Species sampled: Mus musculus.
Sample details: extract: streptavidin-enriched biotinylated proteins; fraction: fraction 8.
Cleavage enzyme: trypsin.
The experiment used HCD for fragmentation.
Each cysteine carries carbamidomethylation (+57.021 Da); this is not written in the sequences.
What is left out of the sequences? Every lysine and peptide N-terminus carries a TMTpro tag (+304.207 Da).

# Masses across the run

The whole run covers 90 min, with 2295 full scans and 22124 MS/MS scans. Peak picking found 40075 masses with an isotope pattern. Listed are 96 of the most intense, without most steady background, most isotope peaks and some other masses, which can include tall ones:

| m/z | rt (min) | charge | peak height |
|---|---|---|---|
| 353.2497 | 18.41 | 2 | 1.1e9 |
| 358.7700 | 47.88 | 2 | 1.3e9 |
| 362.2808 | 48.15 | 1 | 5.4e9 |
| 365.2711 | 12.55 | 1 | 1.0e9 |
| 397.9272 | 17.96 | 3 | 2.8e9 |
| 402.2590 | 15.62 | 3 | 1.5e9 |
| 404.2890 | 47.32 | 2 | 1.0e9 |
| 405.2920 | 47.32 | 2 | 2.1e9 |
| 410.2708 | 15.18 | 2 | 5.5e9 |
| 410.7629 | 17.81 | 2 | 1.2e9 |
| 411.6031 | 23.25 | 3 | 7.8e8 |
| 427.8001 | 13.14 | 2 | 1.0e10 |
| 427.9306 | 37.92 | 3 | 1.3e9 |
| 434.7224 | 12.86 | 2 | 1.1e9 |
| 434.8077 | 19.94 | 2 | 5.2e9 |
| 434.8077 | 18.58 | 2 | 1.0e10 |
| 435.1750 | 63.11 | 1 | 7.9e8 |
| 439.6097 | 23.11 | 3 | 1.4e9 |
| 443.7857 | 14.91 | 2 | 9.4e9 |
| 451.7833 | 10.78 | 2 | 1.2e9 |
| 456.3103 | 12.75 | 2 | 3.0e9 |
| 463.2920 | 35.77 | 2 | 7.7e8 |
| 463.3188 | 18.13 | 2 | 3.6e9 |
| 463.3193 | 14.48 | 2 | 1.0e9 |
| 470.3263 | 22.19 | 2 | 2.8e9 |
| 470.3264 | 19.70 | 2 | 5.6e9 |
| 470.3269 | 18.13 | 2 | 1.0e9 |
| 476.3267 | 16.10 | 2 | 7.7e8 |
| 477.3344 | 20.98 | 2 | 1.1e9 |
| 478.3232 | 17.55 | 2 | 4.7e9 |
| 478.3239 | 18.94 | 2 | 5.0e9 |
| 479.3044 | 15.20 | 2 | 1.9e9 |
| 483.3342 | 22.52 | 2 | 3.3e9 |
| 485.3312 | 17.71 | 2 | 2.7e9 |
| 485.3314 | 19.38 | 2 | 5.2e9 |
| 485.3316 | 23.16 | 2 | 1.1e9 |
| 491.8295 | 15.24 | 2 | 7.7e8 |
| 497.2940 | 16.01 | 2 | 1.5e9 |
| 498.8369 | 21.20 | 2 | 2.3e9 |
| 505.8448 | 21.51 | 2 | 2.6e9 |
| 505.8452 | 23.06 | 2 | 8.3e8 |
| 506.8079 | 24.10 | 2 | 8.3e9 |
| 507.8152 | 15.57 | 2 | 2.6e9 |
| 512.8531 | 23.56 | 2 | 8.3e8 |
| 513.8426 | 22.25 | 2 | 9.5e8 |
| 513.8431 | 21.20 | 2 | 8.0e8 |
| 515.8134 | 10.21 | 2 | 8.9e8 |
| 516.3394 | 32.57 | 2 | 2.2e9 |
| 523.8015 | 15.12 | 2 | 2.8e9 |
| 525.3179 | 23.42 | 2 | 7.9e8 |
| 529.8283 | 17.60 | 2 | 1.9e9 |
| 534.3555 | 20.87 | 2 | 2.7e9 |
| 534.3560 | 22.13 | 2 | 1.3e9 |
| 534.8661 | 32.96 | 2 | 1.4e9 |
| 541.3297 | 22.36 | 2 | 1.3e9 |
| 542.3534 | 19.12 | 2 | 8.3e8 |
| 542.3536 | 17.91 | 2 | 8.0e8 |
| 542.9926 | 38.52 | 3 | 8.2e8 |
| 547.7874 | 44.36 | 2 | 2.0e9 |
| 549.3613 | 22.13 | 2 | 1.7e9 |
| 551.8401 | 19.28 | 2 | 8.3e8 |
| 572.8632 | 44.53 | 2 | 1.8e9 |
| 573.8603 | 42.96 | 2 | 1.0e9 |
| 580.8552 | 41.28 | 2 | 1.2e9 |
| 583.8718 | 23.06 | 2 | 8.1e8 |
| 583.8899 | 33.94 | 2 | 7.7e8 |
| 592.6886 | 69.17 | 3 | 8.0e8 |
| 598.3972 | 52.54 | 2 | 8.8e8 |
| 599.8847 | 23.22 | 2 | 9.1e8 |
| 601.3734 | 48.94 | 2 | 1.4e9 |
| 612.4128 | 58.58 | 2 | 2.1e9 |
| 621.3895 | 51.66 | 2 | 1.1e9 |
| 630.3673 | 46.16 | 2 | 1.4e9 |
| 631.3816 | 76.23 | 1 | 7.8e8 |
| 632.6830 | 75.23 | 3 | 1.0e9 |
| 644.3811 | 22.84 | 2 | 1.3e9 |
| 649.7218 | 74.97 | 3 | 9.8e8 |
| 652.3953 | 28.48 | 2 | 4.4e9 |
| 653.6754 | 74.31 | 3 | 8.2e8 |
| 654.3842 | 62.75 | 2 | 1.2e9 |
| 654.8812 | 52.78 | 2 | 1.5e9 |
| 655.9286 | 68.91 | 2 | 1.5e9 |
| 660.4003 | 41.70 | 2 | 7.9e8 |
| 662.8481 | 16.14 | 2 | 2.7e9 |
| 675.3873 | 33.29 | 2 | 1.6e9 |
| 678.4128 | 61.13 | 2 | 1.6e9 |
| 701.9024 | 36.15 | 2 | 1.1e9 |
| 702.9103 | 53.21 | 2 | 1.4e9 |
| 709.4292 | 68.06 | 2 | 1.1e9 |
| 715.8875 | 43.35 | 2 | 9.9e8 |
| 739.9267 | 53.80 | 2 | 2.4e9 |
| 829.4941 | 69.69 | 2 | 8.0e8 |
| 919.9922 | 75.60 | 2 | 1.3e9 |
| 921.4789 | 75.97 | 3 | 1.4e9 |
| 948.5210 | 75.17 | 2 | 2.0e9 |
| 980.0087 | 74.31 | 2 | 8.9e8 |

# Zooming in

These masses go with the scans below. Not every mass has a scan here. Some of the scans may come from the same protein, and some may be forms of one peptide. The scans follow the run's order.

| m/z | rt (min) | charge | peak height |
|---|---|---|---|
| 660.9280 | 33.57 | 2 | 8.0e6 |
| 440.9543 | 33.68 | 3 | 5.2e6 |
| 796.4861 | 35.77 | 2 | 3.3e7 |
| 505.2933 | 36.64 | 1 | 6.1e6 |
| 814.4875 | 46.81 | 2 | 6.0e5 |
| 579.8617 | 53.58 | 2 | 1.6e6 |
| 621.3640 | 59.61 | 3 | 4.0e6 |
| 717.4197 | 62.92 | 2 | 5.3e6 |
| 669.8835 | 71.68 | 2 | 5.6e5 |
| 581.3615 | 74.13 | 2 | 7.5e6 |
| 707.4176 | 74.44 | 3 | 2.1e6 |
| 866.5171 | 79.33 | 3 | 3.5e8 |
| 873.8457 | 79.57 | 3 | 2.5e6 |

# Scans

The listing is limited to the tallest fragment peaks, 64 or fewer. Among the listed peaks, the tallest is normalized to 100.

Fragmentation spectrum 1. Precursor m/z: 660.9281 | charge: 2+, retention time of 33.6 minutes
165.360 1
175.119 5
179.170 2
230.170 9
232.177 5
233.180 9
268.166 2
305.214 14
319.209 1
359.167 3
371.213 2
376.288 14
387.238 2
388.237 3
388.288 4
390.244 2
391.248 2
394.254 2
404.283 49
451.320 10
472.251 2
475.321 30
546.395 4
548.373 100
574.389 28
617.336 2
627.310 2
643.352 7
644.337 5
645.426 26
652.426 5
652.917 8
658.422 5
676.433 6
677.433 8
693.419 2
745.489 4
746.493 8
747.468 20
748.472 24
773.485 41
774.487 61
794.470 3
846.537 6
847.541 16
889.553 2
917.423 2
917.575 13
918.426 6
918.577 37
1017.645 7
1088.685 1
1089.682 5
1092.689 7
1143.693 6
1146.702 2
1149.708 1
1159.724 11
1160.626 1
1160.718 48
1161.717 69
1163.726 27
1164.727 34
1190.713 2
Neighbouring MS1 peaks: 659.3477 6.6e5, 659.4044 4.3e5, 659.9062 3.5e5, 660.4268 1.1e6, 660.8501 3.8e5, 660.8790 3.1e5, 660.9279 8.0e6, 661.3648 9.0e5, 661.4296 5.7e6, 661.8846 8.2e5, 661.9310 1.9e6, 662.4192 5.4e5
Peptide candidates:
1. VAVAQPK - high, 99%
Protein: Electrogenic aspartate/glutamate antiporter SLC25A12, mitochondrial (Slc25a12, Q8BH59)
Peak annotations: 305.214 (tag ion), 376.288 (a1), 404.283 (b1), 451.320 (y1), 475.321 (b2), 546.395 (a3), 548.373 (y2), 574.389 (b3), 645.426 (b4), 658.422 (y3-H2O), 676.433 (y3), 745.489 (a5), 747.468 (y4), 773.485 (b5), 846.537 (y5), 917.575 (y6)

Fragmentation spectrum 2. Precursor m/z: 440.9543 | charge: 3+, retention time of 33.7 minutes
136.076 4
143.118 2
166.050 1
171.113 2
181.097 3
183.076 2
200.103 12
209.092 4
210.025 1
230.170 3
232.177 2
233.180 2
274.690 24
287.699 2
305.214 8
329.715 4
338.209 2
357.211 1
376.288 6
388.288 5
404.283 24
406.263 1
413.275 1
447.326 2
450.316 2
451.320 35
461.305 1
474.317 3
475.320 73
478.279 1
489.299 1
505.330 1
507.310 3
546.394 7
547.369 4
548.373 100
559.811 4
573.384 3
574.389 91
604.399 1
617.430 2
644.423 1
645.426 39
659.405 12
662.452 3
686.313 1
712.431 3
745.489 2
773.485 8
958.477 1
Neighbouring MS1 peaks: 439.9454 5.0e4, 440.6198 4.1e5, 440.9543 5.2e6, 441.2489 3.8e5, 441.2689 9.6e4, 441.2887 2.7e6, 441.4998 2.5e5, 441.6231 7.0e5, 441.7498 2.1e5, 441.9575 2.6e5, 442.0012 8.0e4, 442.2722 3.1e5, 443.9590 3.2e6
The same neutral mass as scan 1, in a different charge state and at about the same time. The peaks in common include scan 1's b1, b2, b3, b4, b5, y1 and y2.
Peptide candidates:
1. VAVAQPK - high, 99%
Protein: Electrogenic aspartate/glutamate antiporter SLC25A12, mitochondrial (Slc25a12, Q8BH59)
Peak annotations: 143.118 (internal AV-CO), 171.113 (internal AV), 200.103 (internal AQ), 274.690 (y2 2+), 305.214 (tag ion), 376.288 (a1), 404.283 (b1), 447.326 (a2), 451.320 (y1), 475.320 (b2), 546.394 (a3), 548.373 (y2), 574.389 (b3), 617.430 (a4), 645.426 (b4), 659.405 (y3-NH3), 745.489 (a5), 773.485 (b5)

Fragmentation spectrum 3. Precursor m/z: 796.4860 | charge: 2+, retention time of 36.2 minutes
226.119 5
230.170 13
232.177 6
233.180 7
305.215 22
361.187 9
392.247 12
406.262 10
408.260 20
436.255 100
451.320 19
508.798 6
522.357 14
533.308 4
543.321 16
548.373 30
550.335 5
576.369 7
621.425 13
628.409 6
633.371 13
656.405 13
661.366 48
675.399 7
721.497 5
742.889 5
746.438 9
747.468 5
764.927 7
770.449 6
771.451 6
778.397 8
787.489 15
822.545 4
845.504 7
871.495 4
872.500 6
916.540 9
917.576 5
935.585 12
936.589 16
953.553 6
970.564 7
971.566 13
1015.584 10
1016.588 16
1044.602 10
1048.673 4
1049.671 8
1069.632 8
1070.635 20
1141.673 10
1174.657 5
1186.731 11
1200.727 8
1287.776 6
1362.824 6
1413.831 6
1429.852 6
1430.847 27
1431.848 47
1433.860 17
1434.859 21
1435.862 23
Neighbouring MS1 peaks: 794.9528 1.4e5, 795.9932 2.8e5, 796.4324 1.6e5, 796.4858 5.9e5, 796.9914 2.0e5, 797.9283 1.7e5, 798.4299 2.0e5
Relative to scan 1, this peptide measures about 271.12 Da heavier. Recurring here: scan 1's y1, y2, y4 and y6. Moved by the same mass: that scan's b1 to 675.399 (b4 here), b2 to 746.438 (b5 here), b3 to 845.504 (b6 here), b4 to 916.540 (b7 here), b5 to 1044.602 (b8 here).
Peptide candidates:
1. SPSVAVAQPK - high, 99%
Protein: Electrogenic aspartate/glutamate antiporter SLC25A12, mitochondrial (Slc25a12, Q8BH59)
Peak annotations: 305.215 (tag ion), 392.247 (b1), 451.320 (y1), 548.373 (y2), 675.399 (b4), 746.438 (b5), 747.468 (y4), 787.489 (precursor-H2O 2+), 845.504 (b6), 916.540 (b7), 917.576 (y6), 1044.602 (b8), 1200.727 (y9)

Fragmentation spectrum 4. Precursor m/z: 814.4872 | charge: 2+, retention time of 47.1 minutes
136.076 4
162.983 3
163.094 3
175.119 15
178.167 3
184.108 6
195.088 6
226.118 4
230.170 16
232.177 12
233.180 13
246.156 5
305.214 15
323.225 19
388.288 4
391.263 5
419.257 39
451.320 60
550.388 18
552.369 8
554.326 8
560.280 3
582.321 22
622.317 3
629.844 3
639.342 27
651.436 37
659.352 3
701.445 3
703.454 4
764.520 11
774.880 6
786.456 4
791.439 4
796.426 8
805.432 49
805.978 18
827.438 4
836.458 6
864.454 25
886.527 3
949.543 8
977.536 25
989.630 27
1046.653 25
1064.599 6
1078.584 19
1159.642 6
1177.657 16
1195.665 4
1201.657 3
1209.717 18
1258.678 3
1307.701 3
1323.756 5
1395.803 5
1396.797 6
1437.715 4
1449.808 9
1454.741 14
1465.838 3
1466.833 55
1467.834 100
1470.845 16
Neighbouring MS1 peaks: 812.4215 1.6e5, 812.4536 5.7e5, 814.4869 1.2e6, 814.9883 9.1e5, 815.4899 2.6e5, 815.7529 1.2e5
Peptide candidates:
1. NYGPQITVK - high, 99%
Protein: HECT-type E3 ubiquitin transferase (Herc1, E9PZP8)
Peak annotations: 136.076 (Imm-Y), 226.118 (internal PQ), 305.214 (tag ion), 391.263 (a1), 419.257 (b1), 451.320 (y1), 550.388 (y2), 554.326 (a2), 582.321 (b2), 622.317 (b3-NH3), 639.342 (b3), 651.436 (y3), 764.520 (y4), 805.978 (precursor-NH3 2+), 836.458 (a5), 864.454 (b5), 949.543 (a6), 977.536 (b6), 989.630 (y6), 1046.653 (y7), 1078.584 (b7), 1159.642 (b8-H2O), 1177.657 (b8), 1209.717 (y8)

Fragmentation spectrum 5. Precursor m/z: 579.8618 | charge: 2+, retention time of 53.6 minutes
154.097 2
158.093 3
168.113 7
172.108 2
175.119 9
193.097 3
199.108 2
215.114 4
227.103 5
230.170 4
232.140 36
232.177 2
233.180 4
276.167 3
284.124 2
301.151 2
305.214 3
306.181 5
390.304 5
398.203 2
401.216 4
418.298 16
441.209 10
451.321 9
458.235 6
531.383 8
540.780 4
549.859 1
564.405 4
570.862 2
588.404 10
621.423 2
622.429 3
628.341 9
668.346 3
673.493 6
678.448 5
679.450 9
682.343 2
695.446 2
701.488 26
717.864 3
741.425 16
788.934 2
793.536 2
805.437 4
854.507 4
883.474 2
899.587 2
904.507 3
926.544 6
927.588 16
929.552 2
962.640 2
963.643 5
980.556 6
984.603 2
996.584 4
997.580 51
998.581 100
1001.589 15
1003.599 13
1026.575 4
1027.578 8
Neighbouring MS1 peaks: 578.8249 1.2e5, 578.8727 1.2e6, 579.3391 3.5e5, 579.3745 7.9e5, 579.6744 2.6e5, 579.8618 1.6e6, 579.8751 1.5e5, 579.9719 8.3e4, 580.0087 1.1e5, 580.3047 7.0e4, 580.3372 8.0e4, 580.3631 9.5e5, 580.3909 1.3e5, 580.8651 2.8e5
Peptide candidates:
1. LIGLPEGR - fairly high, 95%
Protein: HECT-type E3 ubiquitin transferase (Herc1, E9PZP8)
Peak annotations: 158.093 (y1-NH3), 175.119 (y1), 215.114 (y2-NH3), 232.140 (y2), 284.124 (internal PEG), 305.214 (tag ion), 390.304 (a1), 418.298 (b1), 441.209 (y4-NH3), 458.235 (y4), 531.383 (b2), 570.862 (precursor-H2O 2+), 588.404 (b3), 628.341 (y6), 673.493 (a4), 701.488 (b4), 741.425 (y7), 899.587 (a6), 927.588 (b6), 984.603 (b7)

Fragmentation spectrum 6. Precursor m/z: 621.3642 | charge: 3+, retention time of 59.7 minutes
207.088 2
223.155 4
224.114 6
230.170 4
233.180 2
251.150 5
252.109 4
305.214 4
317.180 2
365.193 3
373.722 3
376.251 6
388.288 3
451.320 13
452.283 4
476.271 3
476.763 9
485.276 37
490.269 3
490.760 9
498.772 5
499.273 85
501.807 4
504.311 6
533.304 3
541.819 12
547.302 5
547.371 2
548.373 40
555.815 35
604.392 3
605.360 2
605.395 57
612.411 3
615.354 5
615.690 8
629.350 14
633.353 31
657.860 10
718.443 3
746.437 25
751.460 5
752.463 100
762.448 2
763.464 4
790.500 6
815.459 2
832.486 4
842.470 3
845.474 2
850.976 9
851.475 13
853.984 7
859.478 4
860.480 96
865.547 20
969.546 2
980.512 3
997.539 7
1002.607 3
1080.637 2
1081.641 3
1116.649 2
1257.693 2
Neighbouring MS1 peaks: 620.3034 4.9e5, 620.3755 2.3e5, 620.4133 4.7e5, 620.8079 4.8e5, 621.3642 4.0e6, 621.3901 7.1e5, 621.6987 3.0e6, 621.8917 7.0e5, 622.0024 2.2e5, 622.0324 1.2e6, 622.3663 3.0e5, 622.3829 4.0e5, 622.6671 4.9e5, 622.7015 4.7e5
Peptide candidates:
1. AQEINHLFGPK - high, 99%
Protein: Aspartoacylase (Aspa, Q8R3P0)
Peak annotations: 223.155 (internal HL-CO), 224.114 (internal NH-CO), 251.150 (internal HL), 252.109 (internal NH), 305.214 (tag ion), 365.193 (internal INH), 376.251 (b1), 451.320 (y1), 490.269 (b6-H2O 2+), 490.760 (b6-NH3 2+), 499.273 (b6 2+), 501.807 (y6 2+), 504.311 (b2), 547.302 (b7-NH3 2+), 548.373 (y2), 555.815 (b7 2+), 605.360 (a3), 605.395 (y3), 615.690 (precursor-NH3 3+), 629.350 (b8 2+), 633.353 (b3), 657.860 (b9 2+), 718.443 (a4), 746.437 (b4), 752.463 (y4), 832.486 (a5), 842.470 (b5-H2O), 860.480 (b5), 865.547 (y5), 969.546 (a6), 980.512 (b6-NH3), 997.539 (b6), 1002.607 (y6), 1116.649 (y7), 1257.693 (b8)

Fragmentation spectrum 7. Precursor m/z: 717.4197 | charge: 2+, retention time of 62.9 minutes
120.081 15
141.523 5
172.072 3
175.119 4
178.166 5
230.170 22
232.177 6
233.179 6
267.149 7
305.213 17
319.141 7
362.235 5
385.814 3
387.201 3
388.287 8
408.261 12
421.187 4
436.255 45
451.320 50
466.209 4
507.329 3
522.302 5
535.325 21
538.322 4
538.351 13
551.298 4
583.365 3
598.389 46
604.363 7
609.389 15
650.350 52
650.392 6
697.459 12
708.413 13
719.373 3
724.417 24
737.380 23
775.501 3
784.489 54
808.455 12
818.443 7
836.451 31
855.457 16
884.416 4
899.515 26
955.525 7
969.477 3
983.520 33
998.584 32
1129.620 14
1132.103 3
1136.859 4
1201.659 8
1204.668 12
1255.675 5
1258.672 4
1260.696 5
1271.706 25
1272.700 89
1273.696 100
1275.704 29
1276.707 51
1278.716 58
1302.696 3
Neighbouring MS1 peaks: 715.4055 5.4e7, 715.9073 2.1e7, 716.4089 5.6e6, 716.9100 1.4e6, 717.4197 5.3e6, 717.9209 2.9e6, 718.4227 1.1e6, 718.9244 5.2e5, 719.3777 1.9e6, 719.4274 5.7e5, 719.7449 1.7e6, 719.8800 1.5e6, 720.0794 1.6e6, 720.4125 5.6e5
Peptide candidates:
1. MVDSVFK - high, 99%
Protein: RAS guanyl-releasing protein 1 (Rasgrp1, Q9Z1S3)
Peak annotations: 120.081 (Imm-F), 305.213 (tag ion), 408.261 (a1), 436.255 (b1), 451.320 (y1), 507.329 (a2), 535.325 (b2), 598.389 (y2), 650.350 (b3), 697.459 (y3), 708.413 (precursor-H2O 2+), 719.373 (b4-H2O), 737.380 (b4), 784.489 (y4), 808.455 (a5), 818.443 (b5-H2O), 836.451 (b5), 899.515 (y5), 955.525 (a6), 983.520 (b6), 998.584 (y6)

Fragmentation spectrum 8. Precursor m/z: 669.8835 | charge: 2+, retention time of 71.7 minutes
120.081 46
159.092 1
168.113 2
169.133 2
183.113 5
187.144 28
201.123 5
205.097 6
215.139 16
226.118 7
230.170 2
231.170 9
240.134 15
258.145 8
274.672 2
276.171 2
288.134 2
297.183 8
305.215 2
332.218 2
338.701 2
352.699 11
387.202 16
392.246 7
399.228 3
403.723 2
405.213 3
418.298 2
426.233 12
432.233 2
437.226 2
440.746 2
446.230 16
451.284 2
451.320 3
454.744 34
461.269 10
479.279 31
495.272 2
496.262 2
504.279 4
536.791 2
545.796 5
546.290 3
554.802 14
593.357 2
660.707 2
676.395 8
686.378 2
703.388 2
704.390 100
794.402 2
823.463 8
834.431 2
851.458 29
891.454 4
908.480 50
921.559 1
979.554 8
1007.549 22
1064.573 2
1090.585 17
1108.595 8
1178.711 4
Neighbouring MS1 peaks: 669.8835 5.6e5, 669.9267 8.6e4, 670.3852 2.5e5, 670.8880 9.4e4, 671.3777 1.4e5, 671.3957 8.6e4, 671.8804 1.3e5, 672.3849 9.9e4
Peptide candidates:
1. SSPQFGVTLV - high, 99%
Protein: Electrogenic aspartate/glutamate antiporter SLC25A12, mitochondrial (Slc25a12, Q8BH59)
Peak annotations: 120.081 (Imm-F), 183.113 (internal VT-H2O), 187.144 (internal TL-CO), 201.123 (internal VT), 205.097 (internal FG), 215.139 (internal TL), 226.118 (internal PQ), 231.170 (y2), 240.134 (internal GVT-H2O), 258.145 (internal GVT), 305.215 (tag ion), 332.218 (y3), 392.246 (b1), 405.213 (internal FGVT), 451.284 (a2), 461.269 (b2-H2O), 479.279 (b2), 676.395 (a4), 686.378 (b4-H2O), 704.390 (b4), 823.463 (a5), 834.431 (b5-NH3), 851.458 (b5), 891.454 (b6-NH3), 908.480 (b6), 979.554 (a7), 1007.549 (b7), 1090.585 (b8-H2O), 1108.595 (b8)

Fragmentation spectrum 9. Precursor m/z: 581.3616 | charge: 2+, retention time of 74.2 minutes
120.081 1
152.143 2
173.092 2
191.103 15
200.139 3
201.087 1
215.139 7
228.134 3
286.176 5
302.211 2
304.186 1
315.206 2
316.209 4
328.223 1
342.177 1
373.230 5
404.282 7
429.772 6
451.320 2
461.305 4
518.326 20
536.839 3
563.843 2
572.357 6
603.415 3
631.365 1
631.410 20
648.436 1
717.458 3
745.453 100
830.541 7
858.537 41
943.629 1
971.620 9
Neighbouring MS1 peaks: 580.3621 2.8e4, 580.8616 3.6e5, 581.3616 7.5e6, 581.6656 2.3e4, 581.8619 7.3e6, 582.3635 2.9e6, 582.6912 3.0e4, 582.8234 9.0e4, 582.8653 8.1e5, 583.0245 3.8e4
Peptide candidates:
1. VGGINLLTA - high, 99%
Protein: Electrogenic aspartate/glutamate antiporter SLC25A12, mitochondrial (Slc25a12, Q8BH59)
Peak annotations: 173.092 (y2-H2O), 191.103 (y2), 200.139 (internal IN-CO), 215.139 (internal LT), 228.134 (internal IN), 286.176 (y3-H2O), 304.186 (y3), 328.223 (internal LLT), 342.177 (internal GGIN), 404.282 (b1), 461.305 (b2), 518.326 (b3), 572.357 (precursor-H2O 2+), 603.415 (a4), 631.410 (b4), 717.458 (a5), 745.453 (b5), 830.541 (a6), 858.537 (b6), 943.629 (a7), 971.620 (b7)

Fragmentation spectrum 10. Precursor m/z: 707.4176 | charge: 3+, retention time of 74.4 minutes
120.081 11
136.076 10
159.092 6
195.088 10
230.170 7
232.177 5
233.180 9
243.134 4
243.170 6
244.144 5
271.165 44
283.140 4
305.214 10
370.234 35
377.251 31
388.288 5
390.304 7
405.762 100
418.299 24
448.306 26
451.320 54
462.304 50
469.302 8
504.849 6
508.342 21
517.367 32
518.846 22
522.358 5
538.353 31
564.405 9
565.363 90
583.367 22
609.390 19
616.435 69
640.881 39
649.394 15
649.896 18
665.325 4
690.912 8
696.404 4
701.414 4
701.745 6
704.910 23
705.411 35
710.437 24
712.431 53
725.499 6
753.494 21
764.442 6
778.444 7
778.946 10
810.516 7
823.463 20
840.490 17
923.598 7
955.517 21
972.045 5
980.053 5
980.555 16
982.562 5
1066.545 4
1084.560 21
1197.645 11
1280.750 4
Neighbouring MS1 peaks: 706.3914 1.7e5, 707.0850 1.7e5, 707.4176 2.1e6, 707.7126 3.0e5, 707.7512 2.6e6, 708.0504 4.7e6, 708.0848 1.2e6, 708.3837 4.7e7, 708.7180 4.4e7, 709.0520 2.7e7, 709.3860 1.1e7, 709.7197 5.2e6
Peptide candidates:
1. LVVHGLLEDQFGGK - high, 99%
Protein: HECT-type E3 ubiquitin transferase (Herc1, E9PZP8)
Peak annotations: 120.081 (Imm-F), 195.088 (internal HG), 243.134 (internal LE), 305.214 (tag ion), 377.251 (b4 2+), 390.304 (a1), 405.762 (b5 2+), 418.299 (b1), 451.320 (y1), 462.304 (b6 2+), 508.342 (y2), 517.367 (b2), 518.846 (b7 2+), 565.363 (y3), 583.367 (b8 2+), 616.435 (b3), 640.881 (b9 2+), 696.404 (b10-NH3 2+), 701.414 (precursor-H2O 3+), 701.745 (precursor-NH3 3+), 704.910 (b10 2+), 705.411 (b10 2+ iso1), 712.431 (y4), 725.499 (a4), 753.494 (b4), 778.444 (b11 2+), 778.946 (b11 2+ iso1), 810.516 (b5), 823.463 (y5-NH3), 840.490 (y5), 923.598 (b6), 955.517 (y6), 1066.545 (y7-H2O), 1084.560 (y7), 1197.645 (y8), 1280.750 (b9)

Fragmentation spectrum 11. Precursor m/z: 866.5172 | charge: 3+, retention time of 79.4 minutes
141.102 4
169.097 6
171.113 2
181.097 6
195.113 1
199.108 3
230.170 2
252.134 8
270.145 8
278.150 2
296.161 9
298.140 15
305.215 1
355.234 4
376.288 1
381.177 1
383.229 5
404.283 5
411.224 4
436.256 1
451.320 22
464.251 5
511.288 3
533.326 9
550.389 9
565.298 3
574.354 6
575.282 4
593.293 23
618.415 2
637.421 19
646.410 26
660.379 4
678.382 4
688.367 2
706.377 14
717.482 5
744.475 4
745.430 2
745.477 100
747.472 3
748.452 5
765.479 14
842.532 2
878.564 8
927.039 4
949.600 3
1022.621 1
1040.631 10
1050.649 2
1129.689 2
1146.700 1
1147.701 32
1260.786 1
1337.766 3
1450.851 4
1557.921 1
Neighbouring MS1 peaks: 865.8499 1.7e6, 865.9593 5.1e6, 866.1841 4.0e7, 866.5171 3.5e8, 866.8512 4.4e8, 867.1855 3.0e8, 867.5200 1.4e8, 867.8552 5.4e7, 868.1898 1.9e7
Peptide candidates:
1. VELVPPTPAEIPTAIQSVK - high, 99%
Protein: ATP synthase F(0) complex subunit g, mitochondrial (Atp5mg, Q9CPQ8)
Peak annotations: 141.102 (internal PA-CO), 169.097 (internal PA), 171.113 (internal PT-CO), 181.097 (internal PT-H2O), 195.113 (internal PP), 199.108 (internal PT), 252.134 (internal TPA-H2O), 270.145 (internal TPA), 278.150 (internal PPT-H2O), 296.161 (internal PPT), 298.140 (internal PAE), 305.215 (tag ion), 376.288 (a1), 383.229 (internal IPTA), 404.283 (b1), 411.224 (internal PAEI), 451.320 (y1), 464.251 (internal PPTPA), 511.288 (internal PTAIQ), 533.326 (b2), 550.389 (y2), 574.354 (y8 2+), 593.293 (internal PPTPAE), 618.415 (a3), 637.421 (y3), 646.410 (b3), 717.482 (a4), 745.477 (b4), 747.472 (y4-H2O), 748.452 (y4-NH3), 765.479 (y4), 842.532 (b5), 878.564 (y5), 927.039 (y15 2+), 949.600 (y6), 1022.621 (b7-H2O), 1040.631 (b7), 1050.649 (y7), 1129.689 (y8-H2O), 1147.701 (y8), 1260.786 (y9), 1337.766 (b10), 1450.851 (b11), 1557.921 (y12)

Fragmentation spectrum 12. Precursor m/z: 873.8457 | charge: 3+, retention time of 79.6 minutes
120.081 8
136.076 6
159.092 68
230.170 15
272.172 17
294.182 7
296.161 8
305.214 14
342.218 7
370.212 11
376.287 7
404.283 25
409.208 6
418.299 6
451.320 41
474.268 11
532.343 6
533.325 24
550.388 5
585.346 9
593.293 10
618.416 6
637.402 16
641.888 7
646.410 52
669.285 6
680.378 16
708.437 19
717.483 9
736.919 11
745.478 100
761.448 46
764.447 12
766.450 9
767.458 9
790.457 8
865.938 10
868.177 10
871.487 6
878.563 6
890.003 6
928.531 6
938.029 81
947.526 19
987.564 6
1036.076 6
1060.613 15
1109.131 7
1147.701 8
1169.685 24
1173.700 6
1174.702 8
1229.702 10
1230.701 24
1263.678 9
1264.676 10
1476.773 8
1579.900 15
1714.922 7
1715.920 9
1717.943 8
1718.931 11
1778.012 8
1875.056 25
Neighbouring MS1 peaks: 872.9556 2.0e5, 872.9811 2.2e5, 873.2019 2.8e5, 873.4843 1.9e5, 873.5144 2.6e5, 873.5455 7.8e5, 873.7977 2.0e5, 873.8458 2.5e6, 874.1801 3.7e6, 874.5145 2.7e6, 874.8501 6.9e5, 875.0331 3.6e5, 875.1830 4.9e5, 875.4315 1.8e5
Peptide candidates: unidentified

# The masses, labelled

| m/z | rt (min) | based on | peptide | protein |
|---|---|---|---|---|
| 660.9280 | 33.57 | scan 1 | VAVAQPK | Slc25a12 |
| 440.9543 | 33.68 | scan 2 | VAVAQPK | Slc25a12 |
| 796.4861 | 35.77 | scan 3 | SPSVAVAQPK | Slc25a12 |
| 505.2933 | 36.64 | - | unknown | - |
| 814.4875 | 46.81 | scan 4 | NYGPQITVK | Herc1 |
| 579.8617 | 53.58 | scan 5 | LIGLPEGR | Herc1 |
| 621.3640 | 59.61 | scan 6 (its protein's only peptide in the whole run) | AQEINHLFGPK | Aspa (rests on one peptide) |
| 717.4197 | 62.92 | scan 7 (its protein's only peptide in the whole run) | MVDSVFK | Rasgrp1 (rests on one peptide) |
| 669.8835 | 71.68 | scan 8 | SSPQFGVTLV | Slc25a12 |
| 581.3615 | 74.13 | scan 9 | VGGINLLTA | Slc25a12 |
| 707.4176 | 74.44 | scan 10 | LVVHGLLEDQFGGK | Herc1 |
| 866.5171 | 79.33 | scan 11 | VELVPPTPAEIPTAIQSVK | Atp5mg |
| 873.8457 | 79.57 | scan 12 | unknown | - |

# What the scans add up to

- Scans 1, 2, 3, 8 and 9: 4 peptides of Electrogenic aspartate/glutamate antiporter SLC25A12, mitochondrial (Slc25a12, Q8BH59). These scans cover residues 516-524, 587-596 and 662-671 of its 677 residues.
- Scans 4, 5 and 10: 3 peptides of HECT-type E3 ubiquitin transferase (Herc1, E9PZP8). These scans cover residues 2597-2610, 4266-4273 and 4467-4475 of its 4859 residues.